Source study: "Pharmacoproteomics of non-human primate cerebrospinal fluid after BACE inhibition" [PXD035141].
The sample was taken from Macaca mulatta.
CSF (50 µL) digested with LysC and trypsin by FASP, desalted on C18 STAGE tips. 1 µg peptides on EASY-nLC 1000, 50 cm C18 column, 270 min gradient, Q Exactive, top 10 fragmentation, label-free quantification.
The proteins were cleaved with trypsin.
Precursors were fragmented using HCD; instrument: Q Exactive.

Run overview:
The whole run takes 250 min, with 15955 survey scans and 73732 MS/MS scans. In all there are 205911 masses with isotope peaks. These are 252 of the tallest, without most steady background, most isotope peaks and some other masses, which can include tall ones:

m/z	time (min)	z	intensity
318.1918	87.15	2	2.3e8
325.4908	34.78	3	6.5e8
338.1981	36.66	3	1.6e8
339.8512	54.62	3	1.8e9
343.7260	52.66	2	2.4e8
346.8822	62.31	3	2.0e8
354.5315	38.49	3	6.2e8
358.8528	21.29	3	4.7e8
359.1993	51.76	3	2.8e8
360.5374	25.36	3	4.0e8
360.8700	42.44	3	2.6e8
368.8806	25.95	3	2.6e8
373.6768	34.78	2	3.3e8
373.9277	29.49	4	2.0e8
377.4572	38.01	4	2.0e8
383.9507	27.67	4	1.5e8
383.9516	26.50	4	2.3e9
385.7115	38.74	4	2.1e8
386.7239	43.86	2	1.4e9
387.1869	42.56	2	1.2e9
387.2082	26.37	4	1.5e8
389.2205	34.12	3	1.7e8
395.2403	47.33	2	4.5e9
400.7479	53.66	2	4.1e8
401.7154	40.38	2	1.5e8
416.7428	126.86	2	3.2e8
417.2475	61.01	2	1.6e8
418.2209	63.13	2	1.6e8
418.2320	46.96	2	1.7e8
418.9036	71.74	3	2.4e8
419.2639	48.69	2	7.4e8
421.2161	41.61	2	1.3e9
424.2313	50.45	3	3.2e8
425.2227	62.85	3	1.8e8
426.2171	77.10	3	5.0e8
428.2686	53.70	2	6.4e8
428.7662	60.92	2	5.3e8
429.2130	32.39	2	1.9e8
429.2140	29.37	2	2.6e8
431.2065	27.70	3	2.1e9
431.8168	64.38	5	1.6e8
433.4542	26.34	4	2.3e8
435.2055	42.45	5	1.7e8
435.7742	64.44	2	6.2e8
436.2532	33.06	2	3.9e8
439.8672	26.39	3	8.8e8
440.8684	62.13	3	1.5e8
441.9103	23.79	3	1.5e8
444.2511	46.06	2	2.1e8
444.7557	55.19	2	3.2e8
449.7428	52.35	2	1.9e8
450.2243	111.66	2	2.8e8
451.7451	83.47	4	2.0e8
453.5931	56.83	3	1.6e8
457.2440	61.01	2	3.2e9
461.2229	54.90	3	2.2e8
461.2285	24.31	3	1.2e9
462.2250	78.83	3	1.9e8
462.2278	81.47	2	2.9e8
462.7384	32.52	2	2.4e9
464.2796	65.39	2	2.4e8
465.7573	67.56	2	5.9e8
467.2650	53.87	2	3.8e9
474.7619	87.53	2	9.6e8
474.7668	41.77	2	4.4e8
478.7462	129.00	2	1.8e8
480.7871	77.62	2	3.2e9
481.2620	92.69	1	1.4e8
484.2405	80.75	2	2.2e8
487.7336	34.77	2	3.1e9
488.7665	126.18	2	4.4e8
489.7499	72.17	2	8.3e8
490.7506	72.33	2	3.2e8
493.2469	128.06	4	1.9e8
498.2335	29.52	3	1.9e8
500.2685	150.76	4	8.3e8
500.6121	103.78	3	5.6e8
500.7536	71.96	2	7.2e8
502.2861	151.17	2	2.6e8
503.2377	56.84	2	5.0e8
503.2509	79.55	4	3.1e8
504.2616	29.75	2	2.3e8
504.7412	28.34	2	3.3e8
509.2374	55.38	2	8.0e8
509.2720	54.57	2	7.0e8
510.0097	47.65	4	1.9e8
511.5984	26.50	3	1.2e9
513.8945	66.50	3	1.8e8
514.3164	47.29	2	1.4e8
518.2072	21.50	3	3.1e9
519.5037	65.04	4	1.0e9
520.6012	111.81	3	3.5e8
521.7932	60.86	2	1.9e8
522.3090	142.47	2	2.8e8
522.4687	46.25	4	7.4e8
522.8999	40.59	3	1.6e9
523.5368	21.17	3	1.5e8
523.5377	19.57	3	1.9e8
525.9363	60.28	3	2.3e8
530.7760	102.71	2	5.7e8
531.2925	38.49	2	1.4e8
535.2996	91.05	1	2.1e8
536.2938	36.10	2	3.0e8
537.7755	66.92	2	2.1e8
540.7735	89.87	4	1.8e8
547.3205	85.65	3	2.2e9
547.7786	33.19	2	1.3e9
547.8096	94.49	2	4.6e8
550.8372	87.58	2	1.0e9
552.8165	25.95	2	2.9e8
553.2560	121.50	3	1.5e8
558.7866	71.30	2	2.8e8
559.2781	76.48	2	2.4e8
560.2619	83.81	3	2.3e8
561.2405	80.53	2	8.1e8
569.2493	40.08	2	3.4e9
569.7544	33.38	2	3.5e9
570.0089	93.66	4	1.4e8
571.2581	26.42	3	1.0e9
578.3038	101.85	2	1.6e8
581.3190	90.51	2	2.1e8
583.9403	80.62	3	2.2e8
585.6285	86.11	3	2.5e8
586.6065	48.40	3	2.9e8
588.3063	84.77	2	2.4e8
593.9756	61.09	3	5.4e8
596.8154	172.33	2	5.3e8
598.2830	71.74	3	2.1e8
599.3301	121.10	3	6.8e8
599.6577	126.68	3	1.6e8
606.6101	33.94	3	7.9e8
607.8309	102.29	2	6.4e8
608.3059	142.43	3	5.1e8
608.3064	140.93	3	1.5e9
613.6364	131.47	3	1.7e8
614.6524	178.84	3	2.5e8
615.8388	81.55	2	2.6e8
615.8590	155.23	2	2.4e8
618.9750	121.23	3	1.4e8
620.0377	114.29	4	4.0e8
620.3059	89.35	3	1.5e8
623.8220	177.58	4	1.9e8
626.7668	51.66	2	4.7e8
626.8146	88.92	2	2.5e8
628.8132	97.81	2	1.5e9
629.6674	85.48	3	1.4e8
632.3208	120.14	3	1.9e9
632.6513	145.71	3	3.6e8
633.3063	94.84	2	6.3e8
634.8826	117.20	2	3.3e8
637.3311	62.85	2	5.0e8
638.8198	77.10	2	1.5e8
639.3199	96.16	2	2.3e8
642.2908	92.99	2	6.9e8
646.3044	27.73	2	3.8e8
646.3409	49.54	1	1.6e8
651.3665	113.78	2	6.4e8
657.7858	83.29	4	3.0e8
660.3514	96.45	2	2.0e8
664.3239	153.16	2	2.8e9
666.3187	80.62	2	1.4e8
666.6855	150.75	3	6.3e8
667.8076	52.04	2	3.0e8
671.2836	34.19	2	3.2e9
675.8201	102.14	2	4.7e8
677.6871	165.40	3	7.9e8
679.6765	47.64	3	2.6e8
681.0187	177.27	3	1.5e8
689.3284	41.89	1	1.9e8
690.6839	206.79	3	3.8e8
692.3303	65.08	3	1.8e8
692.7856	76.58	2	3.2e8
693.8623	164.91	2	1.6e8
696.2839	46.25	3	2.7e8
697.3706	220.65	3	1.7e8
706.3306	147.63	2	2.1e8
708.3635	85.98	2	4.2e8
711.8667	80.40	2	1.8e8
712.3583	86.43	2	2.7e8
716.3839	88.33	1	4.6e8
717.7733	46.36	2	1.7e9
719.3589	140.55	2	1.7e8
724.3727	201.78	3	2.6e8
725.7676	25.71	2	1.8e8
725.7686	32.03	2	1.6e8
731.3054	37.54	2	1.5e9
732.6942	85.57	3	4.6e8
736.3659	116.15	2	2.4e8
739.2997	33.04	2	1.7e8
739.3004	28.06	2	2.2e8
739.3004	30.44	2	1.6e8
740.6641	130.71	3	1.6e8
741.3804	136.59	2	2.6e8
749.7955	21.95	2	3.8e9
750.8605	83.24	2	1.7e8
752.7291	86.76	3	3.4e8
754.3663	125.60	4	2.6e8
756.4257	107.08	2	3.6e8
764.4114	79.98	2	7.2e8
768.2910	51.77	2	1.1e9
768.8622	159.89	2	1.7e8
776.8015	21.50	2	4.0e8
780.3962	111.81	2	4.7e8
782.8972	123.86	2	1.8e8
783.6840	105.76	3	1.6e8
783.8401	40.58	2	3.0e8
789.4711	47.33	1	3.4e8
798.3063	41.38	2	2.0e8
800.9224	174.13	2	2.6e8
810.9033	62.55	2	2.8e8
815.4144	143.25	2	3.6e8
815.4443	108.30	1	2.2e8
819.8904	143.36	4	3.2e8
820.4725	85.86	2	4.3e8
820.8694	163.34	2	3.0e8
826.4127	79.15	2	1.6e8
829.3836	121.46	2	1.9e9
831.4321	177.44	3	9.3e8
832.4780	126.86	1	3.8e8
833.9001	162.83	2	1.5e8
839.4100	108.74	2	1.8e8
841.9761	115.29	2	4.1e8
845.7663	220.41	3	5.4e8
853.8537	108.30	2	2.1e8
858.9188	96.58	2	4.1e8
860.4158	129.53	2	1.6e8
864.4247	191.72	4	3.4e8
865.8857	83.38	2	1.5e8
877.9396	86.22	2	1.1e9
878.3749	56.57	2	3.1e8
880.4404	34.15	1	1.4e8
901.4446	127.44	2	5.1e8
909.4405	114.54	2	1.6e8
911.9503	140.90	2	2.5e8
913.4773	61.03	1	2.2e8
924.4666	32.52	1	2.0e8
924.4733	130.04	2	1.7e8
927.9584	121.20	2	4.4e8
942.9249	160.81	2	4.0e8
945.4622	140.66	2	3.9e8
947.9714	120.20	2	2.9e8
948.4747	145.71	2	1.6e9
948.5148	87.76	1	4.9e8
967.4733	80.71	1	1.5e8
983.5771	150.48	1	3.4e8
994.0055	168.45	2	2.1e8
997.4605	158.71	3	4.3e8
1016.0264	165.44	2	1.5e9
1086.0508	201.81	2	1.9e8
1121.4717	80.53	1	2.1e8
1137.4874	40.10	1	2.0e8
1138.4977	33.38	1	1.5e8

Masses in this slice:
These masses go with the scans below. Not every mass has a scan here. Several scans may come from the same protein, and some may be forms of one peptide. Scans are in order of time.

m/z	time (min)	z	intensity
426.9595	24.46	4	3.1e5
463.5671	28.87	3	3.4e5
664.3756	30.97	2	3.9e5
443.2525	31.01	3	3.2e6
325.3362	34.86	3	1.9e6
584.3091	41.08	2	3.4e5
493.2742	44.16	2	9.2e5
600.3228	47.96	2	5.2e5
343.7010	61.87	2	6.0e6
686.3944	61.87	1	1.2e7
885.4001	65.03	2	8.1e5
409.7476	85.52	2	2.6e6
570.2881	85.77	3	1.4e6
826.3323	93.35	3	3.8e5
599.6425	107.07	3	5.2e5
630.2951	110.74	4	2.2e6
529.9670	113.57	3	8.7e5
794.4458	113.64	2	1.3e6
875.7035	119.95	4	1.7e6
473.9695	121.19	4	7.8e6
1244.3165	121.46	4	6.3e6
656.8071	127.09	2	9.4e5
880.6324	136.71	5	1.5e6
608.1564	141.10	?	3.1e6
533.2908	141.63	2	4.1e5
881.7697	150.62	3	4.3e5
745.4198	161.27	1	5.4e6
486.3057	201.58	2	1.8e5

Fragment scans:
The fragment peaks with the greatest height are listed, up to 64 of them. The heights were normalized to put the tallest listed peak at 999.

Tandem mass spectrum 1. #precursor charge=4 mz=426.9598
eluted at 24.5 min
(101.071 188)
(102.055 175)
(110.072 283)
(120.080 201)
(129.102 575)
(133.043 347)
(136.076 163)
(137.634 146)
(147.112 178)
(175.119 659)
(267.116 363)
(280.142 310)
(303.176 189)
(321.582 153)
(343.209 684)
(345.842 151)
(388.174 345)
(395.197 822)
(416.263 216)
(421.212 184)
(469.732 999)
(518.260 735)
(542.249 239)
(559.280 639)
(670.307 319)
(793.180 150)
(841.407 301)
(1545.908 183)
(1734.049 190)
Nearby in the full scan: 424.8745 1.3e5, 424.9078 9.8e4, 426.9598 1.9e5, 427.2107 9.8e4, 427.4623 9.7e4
Likeliest peptide: C[Carbamidomethyl]RAPGQPPGAALC[Carbamidomethyl]HGR 0.90
Protein: Integrin beta-like protein 1 (ITGBL1, F7HFS4)
Ions assigned: y9(2+) (469.732); y10(2+) (518.260); y1 (175.119); a1 (133.043); b3 (388.174); b6 (670.307); y8 (841.407); immonium H (110.072); b5 (542.249); immonium Q (101.071); y8(2+) (421.212); y10(3+) (345.842)

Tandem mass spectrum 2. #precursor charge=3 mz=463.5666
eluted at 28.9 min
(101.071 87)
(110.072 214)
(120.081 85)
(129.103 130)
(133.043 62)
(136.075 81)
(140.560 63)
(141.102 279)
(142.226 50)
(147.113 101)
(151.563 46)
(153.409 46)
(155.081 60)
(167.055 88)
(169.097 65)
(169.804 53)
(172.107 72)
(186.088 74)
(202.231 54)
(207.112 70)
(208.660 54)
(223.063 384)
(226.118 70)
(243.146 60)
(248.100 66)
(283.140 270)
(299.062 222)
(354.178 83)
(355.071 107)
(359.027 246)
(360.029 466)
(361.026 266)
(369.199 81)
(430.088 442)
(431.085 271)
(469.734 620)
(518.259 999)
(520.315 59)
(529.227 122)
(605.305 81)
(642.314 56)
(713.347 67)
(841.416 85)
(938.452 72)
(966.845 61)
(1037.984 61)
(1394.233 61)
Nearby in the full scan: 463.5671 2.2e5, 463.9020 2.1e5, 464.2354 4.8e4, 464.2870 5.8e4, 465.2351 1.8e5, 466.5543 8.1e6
Against scan 1, this peptide measures about 316.13 Da lighter. Recurring here: scan 1's y8, y9(2+) and y10(2+). Moved by the same mass: that scan's b5 to 226.118 (b3 here), b6 to 354.178 (b4 here).
Likeliest peptide: APGQPPGAALC[Carbamidomethyl]HGR 0.99
Protein: Integrin beta-like protein 1 (ITGBL1, F7HFS4)
Ions assigned: y10(2+) (518.259); y9(2+) (469.734); a2 (141.102); int PGQ (283.140); immonium H (110.072); y4 (529.227); immonium Q (101.071); y8 (841.416); b4 (354.178); b7 (605.305); y3 (369.199); int GQ (186.088); y9 (938.452); b3 (226.118); y6 (713.347); b2 (169.097); immonium C(cam) (133.043); int PG (155.081); y5 (642.314)

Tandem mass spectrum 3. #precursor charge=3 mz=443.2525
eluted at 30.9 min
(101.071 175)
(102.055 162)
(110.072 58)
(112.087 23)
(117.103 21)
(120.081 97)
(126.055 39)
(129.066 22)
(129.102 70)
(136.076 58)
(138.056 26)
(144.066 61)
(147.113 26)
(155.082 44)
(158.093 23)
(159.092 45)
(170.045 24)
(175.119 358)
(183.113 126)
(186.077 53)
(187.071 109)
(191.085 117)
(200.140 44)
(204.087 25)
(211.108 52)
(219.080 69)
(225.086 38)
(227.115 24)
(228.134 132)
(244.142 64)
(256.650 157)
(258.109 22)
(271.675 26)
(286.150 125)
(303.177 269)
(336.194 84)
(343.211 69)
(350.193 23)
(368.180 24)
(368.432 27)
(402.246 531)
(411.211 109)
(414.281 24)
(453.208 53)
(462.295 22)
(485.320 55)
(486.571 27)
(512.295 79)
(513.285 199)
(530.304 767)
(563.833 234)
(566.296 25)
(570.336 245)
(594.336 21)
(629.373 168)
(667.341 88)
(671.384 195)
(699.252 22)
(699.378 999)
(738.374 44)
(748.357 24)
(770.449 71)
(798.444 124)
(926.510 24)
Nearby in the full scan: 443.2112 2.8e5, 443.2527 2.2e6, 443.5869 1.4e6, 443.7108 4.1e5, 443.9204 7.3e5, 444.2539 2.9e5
Likeliest peptide: SRVVAGEVQVQR 0.99
Protein: Immunoglobulin superfamily member 8 (IGSF8, A0A5F8ACW7)
Ions assigned: b7 (699.378); y4 (530.304); y3 (402.246); y1 (175.119); y2 (303.177); b6 (570.336); b10(2+) (513.285); a7 (671.384); immonium Q (101.071); y5 (629.373); immonium E (102.055); int VQ (228.134); y2-NH3 (286.150); b8 (798.444); int GE (187.071); y4-H2O (512.295); a8 (770.449); b3 (343.211); b2 (244.142); int VQ-CO (200.140); b9 (926.510); b2-NH3 (227.115); y1-NH3 (158.093); immonium R-NH3 (112.087); b7(2+) (350.193); int AGE (258.109); int AG (129.066)

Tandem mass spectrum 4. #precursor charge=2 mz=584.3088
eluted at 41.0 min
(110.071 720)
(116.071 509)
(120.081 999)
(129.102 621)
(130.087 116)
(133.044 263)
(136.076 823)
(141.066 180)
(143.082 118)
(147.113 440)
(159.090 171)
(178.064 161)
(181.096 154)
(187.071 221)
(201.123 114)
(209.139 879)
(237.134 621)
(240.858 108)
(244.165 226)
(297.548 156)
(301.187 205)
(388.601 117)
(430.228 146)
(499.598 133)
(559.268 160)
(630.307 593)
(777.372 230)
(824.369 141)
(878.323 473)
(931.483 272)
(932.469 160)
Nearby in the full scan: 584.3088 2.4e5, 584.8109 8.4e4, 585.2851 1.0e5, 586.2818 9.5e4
Likeliest peptide: KDVDTAFLMK 0.70
Protein: Keratin 82 (KRT82, F7E5G2) (or a close relative), if the peptide is right
Ions assigned: immonium F (120.081); y1-H2O (129.102); b6 (630.307); y1 (147.113); b7 (777.372); b5 (559.268); y1-NH3 (130.087)

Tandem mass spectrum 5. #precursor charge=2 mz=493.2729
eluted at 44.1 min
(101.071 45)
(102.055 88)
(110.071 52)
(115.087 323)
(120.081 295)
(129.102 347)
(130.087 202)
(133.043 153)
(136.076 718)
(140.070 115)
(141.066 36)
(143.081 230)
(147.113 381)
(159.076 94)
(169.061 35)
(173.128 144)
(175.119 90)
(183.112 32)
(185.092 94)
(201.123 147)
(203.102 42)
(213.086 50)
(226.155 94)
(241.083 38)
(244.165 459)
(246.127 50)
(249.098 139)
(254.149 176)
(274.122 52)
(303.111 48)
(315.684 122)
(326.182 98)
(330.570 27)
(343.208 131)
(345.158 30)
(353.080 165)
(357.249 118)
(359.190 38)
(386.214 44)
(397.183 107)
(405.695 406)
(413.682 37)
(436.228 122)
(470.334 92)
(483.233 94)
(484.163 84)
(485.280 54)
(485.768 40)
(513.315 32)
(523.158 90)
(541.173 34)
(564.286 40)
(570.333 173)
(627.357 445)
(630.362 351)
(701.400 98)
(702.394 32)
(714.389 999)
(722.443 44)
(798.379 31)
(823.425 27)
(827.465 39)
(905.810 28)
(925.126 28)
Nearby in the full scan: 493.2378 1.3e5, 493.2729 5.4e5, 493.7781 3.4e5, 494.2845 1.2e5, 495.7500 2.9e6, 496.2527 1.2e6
Likeliest peptide: ASISGGGLPAR 0.99
Protein: Carbonic anhydrase (CA4, F6PNY6)
Ions assigned: y8 (714.389); a3 (244.165); y7 (627.357); b3-H2O (254.149); y6 (570.333); y3 (343.208); y3-NH3 (326.182); b2 (159.076); y1 (175.119); y9 (827.465); b4 (359.190); b2-H2O (141.066); y5 (513.315)

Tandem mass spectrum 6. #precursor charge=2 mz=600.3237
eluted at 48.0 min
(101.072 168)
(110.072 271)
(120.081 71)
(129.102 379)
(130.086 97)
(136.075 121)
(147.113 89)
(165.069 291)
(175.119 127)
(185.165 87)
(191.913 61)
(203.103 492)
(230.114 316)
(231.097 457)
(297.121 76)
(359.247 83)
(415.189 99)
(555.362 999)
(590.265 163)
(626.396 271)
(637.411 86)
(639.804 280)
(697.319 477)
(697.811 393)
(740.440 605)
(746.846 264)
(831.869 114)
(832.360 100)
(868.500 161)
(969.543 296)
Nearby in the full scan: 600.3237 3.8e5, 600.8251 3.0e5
Likeliest peptide: TETQNAPVALR 0.99
Protein: CDS (A3, A0A7R9MVK1)
Ions assigned: y5 (555.362); y7 (740.440); a2 (203.103); b2 (231.097); int TQ (230.114); y9 (969.543); y6 (626.396); immonium Q (101.072); y8 (868.500); y1 (175.119)

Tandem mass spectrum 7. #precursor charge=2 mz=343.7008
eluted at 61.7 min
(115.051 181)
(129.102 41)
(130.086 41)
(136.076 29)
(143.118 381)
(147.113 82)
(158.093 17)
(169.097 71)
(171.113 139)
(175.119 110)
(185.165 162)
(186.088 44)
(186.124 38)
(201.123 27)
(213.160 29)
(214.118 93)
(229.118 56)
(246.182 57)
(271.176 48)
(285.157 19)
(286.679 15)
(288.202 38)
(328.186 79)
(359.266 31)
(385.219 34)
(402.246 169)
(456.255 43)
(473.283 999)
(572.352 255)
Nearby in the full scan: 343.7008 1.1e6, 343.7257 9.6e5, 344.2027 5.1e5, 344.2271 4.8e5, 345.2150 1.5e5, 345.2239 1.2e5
Likeliest peptide: NAVAGVR 0.90
Protein: Collectin-11 (COLEC11, I0FLE9)
Ions assigned: y6 (572.352); y4 (402.246); y1 (175.119); b2 (186.088); y4-NH3 (385.219); b3 (285.157); a2 (158.093); y6(2+) (286.679)

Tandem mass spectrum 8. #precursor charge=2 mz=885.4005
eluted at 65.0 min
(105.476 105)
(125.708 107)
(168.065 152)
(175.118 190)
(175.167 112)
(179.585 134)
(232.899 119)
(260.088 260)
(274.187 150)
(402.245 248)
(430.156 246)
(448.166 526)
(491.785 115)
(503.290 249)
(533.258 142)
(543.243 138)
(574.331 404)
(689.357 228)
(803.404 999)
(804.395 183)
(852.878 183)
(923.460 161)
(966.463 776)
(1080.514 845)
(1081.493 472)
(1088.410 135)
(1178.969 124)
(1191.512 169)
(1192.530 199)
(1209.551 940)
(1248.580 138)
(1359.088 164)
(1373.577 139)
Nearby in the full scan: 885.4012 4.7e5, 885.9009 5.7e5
Likeliest peptide: TSSGDIENYNDATQVR 0.99
Protein: Alpha-amylase (AMY2B, H9EX43)
Ions assigned: y7 (803.404); y10 (1209.551); y9 (1080.514); y8 (966.463); b5 (448.166); y5 (574.331); int SGD (260.088); y4 (503.290); y3 (402.245); b5-H2O (430.156); y6 (689.357); y10-NH3 (1192.530); y1 (175.118); y2 (274.187); b6-H2O (543.243)

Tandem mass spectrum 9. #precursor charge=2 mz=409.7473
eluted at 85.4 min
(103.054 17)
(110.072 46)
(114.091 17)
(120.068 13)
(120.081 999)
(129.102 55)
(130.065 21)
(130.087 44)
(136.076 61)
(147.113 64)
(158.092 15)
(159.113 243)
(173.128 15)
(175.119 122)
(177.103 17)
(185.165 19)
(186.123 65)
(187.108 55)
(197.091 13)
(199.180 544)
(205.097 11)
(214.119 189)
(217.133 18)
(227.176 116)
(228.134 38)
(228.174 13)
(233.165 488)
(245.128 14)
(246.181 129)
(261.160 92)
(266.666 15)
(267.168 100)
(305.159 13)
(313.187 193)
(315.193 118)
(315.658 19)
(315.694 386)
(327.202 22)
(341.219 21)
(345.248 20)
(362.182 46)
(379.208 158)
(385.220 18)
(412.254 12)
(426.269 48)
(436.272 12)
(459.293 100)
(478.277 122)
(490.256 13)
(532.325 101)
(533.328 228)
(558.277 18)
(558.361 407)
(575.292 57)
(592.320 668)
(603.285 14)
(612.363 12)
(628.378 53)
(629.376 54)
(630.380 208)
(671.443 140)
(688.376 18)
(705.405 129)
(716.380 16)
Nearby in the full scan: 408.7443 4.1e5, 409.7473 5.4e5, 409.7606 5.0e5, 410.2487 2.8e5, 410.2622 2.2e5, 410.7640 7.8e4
Likeliest peptide: LLNVGFR 0.99
Protein: Beta-1,4-galactosyltransferase (B4GALT1, F6WPI5)
Ions assigned: immonium F (120.081); y5 (592.320); a2 (199.180); int NV (214.119); y3 (379.208); y6 (705.405); y1 (175.119); y4 (478.277); b2 (227.176); int NV-CO (186.123); y5-NH3 (575.292); y3-NH3 (362.182); int LN (228.134); int LNV (327.202); b3 (341.219); y6-NH3 (688.376); int GF-CO (177.103); y1-NH3 (158.092); y2-NH3 (305.159); int GF (205.097)

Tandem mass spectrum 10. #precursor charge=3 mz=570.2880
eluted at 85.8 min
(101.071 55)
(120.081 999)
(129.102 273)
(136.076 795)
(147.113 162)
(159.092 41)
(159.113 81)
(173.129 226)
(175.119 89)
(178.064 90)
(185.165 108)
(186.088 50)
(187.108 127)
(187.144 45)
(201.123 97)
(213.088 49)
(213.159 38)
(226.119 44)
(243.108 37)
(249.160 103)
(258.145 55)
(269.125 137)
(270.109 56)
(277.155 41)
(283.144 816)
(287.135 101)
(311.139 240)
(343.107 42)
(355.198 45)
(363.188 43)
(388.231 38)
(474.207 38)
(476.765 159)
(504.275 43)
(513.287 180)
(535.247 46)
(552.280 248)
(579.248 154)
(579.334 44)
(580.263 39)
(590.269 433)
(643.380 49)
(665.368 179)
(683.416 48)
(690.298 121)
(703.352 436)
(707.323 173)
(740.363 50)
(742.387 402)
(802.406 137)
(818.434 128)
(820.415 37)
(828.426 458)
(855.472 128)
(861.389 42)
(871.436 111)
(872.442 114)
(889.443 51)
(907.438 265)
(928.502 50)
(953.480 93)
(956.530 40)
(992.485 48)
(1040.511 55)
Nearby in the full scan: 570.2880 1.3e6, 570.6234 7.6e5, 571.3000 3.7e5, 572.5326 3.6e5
Likeliest peptide: RNFGDLVSIQSESEK 0.99
Protein: Macrophage mannose receptor 1 (MRC1, A0A5F7ZG21)
Ions assigned: immonium F (120.081); b6 (703.352); b5 (590.269); y1-H2O (129.102); y8 (907.438); y6 (707.323); y1 (147.113); y6-NH3 (690.298); b8-H2O 13C (872.442); b8-H2O (871.436); y2-H2O (258.145); immonium Q (101.071); b8 (889.443); y3 (363.188); y7 (820.415)

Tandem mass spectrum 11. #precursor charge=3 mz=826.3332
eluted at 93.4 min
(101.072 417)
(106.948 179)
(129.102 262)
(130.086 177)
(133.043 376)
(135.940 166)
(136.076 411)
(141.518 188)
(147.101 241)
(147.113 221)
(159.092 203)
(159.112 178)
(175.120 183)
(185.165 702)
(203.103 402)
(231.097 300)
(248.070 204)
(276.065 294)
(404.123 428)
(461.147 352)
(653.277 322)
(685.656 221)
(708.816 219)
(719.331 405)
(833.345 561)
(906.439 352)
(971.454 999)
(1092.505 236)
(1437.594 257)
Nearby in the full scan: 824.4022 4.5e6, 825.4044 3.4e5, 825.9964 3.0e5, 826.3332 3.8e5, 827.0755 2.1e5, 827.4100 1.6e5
Likeliest peptide: C[Carbamidomethyl]DQGWYGDAC[Carbamidomethyl]QYPTHC[Carbamidomethyl]DLTK with an M+2 precursor 0.90
Protein: Integrin beta-like protein 1 (ITGBL1, F7HFS4)
Ions assigned: y8 (971.454); y14(2+) (833.345); b3 (404.123); immonium Q (101.072); immonium Y (136.076); a1 (133.043); b4 (461.147); b2 (276.065); y1-H2O (129.102); y1 (147.113); a2 (248.070); immonium W (159.092); y1-NH3 (130.086)

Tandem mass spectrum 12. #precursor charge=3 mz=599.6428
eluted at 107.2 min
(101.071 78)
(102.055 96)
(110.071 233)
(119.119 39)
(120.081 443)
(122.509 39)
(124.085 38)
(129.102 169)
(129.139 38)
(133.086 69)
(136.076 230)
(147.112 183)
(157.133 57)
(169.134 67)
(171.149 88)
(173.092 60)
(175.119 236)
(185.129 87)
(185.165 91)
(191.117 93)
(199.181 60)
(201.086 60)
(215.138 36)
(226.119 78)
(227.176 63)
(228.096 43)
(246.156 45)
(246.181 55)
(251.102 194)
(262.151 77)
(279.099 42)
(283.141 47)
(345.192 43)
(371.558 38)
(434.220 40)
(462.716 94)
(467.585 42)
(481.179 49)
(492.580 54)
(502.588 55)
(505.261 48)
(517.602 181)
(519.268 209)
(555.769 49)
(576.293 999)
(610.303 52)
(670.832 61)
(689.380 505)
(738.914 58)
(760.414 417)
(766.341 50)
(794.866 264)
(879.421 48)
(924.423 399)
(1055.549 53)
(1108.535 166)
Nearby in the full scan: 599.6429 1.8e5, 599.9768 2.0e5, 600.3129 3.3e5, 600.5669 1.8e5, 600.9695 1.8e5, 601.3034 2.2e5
Likeliest peptide: LMVHEGQELALGC[Carbamidomethyl]LAR 0.99
Protein: Immunoglobulin superfamily member 8 (IGSF8, A0A5F8ACW7)
Ions assigned: y5 (576.293); y6 (689.380); y7 (760.414); b8 (924.423); y1 (175.119); immonium H (110.071); y4 (519.268); immonium E (102.055); b8(2+) (462.716); int LA (185.129); immonium Q (101.071); int LA-CO (157.133); b5 (610.303); y2 (246.156); y6(2+) (345.192)

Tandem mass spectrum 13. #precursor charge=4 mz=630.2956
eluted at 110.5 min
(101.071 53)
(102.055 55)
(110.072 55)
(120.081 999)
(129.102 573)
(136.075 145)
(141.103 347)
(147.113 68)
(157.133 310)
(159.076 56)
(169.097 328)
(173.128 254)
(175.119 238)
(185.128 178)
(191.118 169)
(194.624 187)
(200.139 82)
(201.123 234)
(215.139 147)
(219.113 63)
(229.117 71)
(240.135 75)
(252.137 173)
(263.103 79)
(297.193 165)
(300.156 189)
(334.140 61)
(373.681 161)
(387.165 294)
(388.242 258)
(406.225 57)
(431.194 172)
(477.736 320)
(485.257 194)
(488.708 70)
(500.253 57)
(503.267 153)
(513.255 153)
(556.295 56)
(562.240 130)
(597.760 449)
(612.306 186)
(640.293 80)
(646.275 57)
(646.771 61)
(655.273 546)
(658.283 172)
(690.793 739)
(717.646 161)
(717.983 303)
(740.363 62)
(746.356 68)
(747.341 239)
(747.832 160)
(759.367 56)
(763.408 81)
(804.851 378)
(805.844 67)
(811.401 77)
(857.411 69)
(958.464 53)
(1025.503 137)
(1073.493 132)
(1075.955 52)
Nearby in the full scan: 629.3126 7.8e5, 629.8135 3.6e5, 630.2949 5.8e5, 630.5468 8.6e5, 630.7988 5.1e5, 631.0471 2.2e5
Likeliest peptide: APAKPPGSGFDLADAFDDQDN[Deamidated]GRR 0.99
Protein: CD99 antigen-like protein 2 (CD99L2, F6TXJ6)
Ions assigned: immonium F (120.081); y12(2+) (690.793); y11(2+) (655.273); y10(2+) (597.760); y14(2+) (804.851); a2 (141.103); b2 (169.097); int LA-CO (157.133); y20(3+) 13C (717.983); y3 (388.242); y13(2+) (747.341); y1 (175.119); int DL-CO (201.123); y4-H2O (485.257); int DLA (300.156); y3(2+) (194.624); int LA (185.128); y4(2+) (252.137); y7(2+) (431.194); int AF-CO (191.118); int PAK (297.193); y6(2+) (373.681); y20(3+) (717.646); y4 (503.267); b11(2+) (513.255); b11 (1025.503); y9(2+) (562.240); int AK (200.139); b9 (763.408); int FD (263.103); b3 (240.135); int DL (229.117); y8(2+) (488.708); y6 (746.356); int AF (219.113); int DAF (334.140); y11-H2O(2+) 13C (646.771); y11-H2O(2+) (646.275); immonium Q (101.071)

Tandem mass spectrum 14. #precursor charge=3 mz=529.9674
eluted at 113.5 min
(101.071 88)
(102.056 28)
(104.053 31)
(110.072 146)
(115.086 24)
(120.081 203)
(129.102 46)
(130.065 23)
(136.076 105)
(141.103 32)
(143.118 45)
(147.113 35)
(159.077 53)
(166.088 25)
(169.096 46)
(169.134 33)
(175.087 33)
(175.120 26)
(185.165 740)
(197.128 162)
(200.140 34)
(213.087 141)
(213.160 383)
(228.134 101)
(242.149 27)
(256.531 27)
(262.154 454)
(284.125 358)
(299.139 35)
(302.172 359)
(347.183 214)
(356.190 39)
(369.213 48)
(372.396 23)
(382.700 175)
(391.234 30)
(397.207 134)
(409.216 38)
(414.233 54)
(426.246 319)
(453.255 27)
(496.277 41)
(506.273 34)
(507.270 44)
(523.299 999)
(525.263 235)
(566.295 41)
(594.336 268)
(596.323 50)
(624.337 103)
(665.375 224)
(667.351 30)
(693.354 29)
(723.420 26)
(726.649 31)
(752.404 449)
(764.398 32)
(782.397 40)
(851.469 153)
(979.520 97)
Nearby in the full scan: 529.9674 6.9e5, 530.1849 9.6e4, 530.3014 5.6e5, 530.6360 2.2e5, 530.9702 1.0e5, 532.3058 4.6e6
Likeliest peptide: VLPDALQVSAAPPGPR 0.99
Protein: Immunoglobulin superfamily member 8 (IGSF8, A0A5F8ACW7)
Ions assigned: y5 (523.299); a2 (185.165); y5(2+) (262.154); y8 (752.404); b2 (213.160); int PDA (284.125); y4 (426.246); y6 (594.336); int PDALQ (525.263); y7 (665.375); y9 (851.469); int PD (213.087); int LPDA (397.207); int PDALQV (624.337); int QV (228.134); immonium Q (101.071); int SA (159.077); int AP (169.096); b5 (496.277); y4-NH3 (409.216); y5-NH3 (506.273); int QV-CO (200.140); int AP-CO (141.103); int LQ (242.149); y1 (175.120)

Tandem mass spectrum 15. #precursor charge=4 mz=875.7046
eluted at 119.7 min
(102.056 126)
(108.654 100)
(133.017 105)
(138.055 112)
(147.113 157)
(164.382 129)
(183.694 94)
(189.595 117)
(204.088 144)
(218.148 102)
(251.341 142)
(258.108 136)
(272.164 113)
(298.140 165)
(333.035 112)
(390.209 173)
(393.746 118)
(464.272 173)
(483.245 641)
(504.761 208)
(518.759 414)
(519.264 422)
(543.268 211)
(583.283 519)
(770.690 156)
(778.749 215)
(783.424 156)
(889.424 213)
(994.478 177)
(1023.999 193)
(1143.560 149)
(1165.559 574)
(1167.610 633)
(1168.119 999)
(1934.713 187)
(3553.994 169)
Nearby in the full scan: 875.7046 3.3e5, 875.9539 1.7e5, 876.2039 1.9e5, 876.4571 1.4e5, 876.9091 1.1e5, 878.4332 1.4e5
Likeliest peptide: ARVHVSEEGAEPEAMLQVLGPKPALPAGTEDTAK with an M+1 precursor 0.80; else ARVHVSEEGAEPEAMLEVLGPKPALPAGTEDTAK 0.10
Another sequence also explains some of the peaks.
Protein: Gelsolin (GSN, F7HP21), if the peptide is right
Ions assigned, taking the likeliest candidate: y23(2+) 13C (1168.119); b9(2+) (483.245); y23(2+) (1167.610); b11 (1165.559); b11(2+) (583.283); b10(2+) 13C (519.264); b10(2+) (518.759); y23(3+) (778.749); y9 (889.424); b19(2+) (1023.999); b7(2+) (390.209); b4 (464.272); int AEP (298.140); y1 (147.113); y16(2+) (783.424); int EGA (258.108); immonium E (102.056); y2 (218.148)

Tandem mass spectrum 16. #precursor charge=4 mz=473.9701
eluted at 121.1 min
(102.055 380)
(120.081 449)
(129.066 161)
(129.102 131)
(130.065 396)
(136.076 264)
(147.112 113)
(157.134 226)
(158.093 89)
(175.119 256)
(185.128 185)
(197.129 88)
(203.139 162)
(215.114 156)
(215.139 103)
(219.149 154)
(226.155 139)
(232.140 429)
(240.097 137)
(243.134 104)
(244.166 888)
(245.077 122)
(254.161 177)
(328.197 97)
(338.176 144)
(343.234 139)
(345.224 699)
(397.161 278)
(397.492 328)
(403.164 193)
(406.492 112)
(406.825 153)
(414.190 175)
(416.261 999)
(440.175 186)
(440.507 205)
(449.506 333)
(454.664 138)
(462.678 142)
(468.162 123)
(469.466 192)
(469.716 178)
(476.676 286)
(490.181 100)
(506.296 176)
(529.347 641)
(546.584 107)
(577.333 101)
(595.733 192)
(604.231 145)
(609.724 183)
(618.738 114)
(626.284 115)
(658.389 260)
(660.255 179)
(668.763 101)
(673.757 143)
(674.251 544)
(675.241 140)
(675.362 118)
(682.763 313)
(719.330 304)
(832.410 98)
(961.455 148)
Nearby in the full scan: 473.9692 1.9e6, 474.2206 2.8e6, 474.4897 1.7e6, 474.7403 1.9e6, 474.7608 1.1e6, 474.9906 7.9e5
Likeliest peptide: no peptide assigned
Several fragments fit a peptide of similar m/z: RPC[Carbamidomethyl]FSALELDEAYVPK (4+), giving y1 (147.112); y2 (244.166); b2 (254.161); y3 (343.234); b3 (414.190); y4 (506.296); y5 (577.333); b6 (719.330); b7 (832.410); b8 (961.455)

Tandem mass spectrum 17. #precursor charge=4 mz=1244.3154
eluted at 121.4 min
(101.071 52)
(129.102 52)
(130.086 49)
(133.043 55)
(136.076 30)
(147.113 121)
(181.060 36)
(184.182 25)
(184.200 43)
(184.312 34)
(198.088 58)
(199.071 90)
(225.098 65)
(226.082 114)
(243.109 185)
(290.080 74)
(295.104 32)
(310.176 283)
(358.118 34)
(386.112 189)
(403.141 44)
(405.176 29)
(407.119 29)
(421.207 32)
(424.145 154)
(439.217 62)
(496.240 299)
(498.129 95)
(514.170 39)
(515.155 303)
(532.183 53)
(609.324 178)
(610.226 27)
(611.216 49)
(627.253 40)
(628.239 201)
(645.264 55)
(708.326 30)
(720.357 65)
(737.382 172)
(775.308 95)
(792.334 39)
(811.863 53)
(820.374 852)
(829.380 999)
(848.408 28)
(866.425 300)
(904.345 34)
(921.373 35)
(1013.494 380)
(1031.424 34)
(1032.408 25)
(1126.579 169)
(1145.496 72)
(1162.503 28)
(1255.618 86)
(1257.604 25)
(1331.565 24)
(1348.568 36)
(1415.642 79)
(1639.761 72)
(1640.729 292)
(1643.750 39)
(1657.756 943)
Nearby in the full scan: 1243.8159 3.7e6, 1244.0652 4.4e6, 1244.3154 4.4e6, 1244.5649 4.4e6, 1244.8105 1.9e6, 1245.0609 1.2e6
Likeliest peptide: not identified

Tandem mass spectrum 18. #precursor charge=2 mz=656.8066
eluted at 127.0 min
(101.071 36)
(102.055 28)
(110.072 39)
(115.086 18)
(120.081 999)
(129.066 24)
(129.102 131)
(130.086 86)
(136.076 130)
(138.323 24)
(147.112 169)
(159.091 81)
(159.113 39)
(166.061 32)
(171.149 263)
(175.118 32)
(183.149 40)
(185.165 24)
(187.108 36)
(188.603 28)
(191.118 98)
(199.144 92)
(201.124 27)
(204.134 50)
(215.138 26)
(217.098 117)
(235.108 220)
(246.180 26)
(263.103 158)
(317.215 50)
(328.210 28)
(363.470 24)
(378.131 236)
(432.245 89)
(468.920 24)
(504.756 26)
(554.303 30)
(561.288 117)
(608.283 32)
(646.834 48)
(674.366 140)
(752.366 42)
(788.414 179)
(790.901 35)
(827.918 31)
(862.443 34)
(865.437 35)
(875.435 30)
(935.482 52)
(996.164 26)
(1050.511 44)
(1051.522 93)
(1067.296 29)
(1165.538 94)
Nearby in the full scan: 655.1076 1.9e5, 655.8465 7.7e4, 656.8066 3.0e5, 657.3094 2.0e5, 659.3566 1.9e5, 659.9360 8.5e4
Likeliest peptide: FDDFNLEDAVK 0.99
Protein: CD99 antigen-like protein 2 (CD99L2, F6TXJ6)
Ions assigned: immonium F (120.081); b3 (378.131); a2 (235.108); y7 (788.414); y1 (147.112); b2 (263.103); y6 (674.366); y1-H2O (129.102); y5 (561.288); y10 (1165.538); y4 (432.245); y1-NH3 (130.086); y8 (935.482); y3 (317.215); y9 (1050.511); immonium E (102.055); y2 (246.180)

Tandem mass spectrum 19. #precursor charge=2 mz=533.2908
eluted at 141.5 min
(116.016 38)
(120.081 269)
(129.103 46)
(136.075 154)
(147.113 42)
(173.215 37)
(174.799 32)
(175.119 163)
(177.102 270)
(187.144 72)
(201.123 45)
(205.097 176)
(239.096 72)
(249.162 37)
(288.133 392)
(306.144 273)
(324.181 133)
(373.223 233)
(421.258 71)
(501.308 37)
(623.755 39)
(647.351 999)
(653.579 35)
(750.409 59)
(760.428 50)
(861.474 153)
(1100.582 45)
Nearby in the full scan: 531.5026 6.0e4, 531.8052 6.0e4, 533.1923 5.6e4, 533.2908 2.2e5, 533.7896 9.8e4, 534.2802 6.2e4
Likeliest peptide: GFTIPEVFR 0.99
Protein: Chloride intracellular channel protein (CLIC1, H9EMZ8)
Ions assigned: y5 (647.351); b3-H2O (288.133); b3 (306.144); a2 (177.102); immonium F (120.081); b2 (205.097); y1 (175.119); y7 (861.474); y5(2+) (324.181); y3 (421.258); y6 (760.428)

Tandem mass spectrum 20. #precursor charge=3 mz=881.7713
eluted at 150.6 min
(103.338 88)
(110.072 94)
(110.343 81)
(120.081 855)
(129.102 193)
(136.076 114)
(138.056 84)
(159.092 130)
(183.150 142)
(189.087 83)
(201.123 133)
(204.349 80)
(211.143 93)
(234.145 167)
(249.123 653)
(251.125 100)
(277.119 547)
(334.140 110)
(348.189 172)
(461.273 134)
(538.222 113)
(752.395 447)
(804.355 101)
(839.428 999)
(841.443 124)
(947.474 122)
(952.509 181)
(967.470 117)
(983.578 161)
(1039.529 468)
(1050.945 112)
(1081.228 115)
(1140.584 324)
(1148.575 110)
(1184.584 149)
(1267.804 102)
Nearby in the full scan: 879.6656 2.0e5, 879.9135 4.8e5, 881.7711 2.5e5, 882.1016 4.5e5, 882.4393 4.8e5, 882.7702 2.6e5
Likeliest peptide: FEGSESLWNKDPLTSISYQINSK 0.99
Protein: Macrophage mannose receptor 1 (MRC1, A0A5F7ZG21)
Ions assigned: y7 (839.428); immonium F (120.081); a2 (249.123); b2 (277.119); y6 (752.395); y10 (1140.584); y1-H2O (129.102); y8 (952.509); y3 (348.189); y2 (234.145); int PL-CO (183.150); y4 (461.273); int SL (201.123); immonium W (159.092); immonium Y (136.076); b20(2+) (1148.575); b3 (334.140); int PL (211.143); int TS (189.087)

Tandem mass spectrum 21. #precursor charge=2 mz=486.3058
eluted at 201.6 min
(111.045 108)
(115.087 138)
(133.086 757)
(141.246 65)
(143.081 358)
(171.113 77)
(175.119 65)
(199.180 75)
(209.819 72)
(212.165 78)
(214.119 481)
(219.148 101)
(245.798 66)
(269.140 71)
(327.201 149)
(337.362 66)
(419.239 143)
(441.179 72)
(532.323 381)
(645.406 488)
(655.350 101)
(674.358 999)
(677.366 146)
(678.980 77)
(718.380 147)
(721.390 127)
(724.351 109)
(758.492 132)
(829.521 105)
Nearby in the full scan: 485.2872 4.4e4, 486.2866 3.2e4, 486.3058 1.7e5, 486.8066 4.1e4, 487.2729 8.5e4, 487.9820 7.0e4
Likeliest peptide: [Carbamyl]-VAILIPFR 0.45; else [Carbamyl]-VAIIIPFR 0.45
Mass alone cannot separate the I and L versions.
Protein: Beta-1,4-galactosyltransferase (B4GALT1, F6WPI5)
Ions assigned, taking the likeliest candidate: y5 (645.406); b2 (214.119); y4 (532.323); b1 (143.081); b3 (327.201); y3 (419.239); a1 (115.087); y6 (758.492); y7 (829.521); y1 (175.119)

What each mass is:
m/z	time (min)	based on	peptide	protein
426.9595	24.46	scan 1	C[Carbamidomethyl]RAPGQPPGAALC[Carbamidomethyl]HGR	ITGBL1
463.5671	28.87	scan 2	APGQPPGAALC[Carbamidomethyl]HGR	ITGBL1
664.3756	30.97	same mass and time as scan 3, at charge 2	SRVVAGEVQVQR	IGSF8
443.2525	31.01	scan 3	SRVVAGEVQVQR	IGSF8
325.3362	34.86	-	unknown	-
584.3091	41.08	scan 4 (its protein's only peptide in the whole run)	KDVDTAFLMK (uncertain)	KRT82 (or a close relative), if the peptide is right (rests on one peptide)
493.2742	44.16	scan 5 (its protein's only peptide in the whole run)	ASISGGGLPAR	CA4 (rests on one peptide)
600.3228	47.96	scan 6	TETQNAPVALR	CDS (A0A7R9MVK1)
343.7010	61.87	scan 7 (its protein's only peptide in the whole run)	NAVAGVR	COLEC11 (rests on one peptide)
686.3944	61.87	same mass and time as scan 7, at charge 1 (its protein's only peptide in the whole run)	NAVAGVR	COLEC11 (rests on one peptide)
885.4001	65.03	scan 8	TSSGDIENYNDATQVR	AMY2B
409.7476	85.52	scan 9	LLNVGFR	B4GALT1
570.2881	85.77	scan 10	RNFGDLVSIQSESEK	MRC1
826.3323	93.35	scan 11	C[Carbamidomethyl]DQGWYGDAC[Carbamidomethyl]QYPTHC[Carbamidomethyl]DLTK with an M+2 precursor	ITGBL1
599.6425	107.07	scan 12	LMVHEGQELALGC[Carbamidomethyl]LAR	IGSF8
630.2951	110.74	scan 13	APAKPPGSGFDLADAFDDQDN[Deamidated]GRR	CD99L2
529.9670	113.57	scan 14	VLPDALQVSAAPPGPR	IGSF8
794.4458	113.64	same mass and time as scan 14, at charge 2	VLPDALQVSAAPPGPR	IGSF8
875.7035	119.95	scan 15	ARVHVSEEGAEPEAMLQVLGPKPALPAGTEDTAK with an M+1 precursor (uncertain)	GSN, if the peptide is right
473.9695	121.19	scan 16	unknown	-
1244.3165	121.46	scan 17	unknown	-
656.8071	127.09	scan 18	FDDFNLEDAVK	CD99L2
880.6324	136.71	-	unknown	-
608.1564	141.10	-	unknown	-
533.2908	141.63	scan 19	GFTIPEVFR	CLIC1
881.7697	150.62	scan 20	FEGSESLWNKDPLTSISYQINSK	MRC1
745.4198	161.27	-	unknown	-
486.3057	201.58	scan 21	[Carbamyl]-VAILIPFR (I or L uncertain)	B4GALT1

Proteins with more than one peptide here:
- Scans 1, 2 and 11: 3 peptides of Integrin beta-like protein 1 (ITGBL1, F7HFS4). These scans cover residues 51-66 and 117-136 of its 494 residues.
- Scans 3, 12 and 14: 3 peptides of Immunoglobulin superfamily member 8 (IGSF8, A0A5F8ACW7). These scans cover residues 94-105, 149-164 and 175-190 of its 643 residues.
- Scans 9 and 21: 2 peptides of Beta-1,4-galactosyltransferase (B4GALT1, F6WPI5). These scans cover residues 178-185 and 227-233 of its 398 residues.
- Scans 10 and 20: 2 peptides of Macrophage mannose receptor 1 (MRC1, A0A5F7ZG21). These scans cover residues 213-235 and 830-844 of its 1456 residues.
- Scans 13 and 18: 2 peptides of CD99 antigen-like protein 2 (CD99L2, F6TXJ6). These scans cover residues 27-37 and 62-85 of its 267 residues.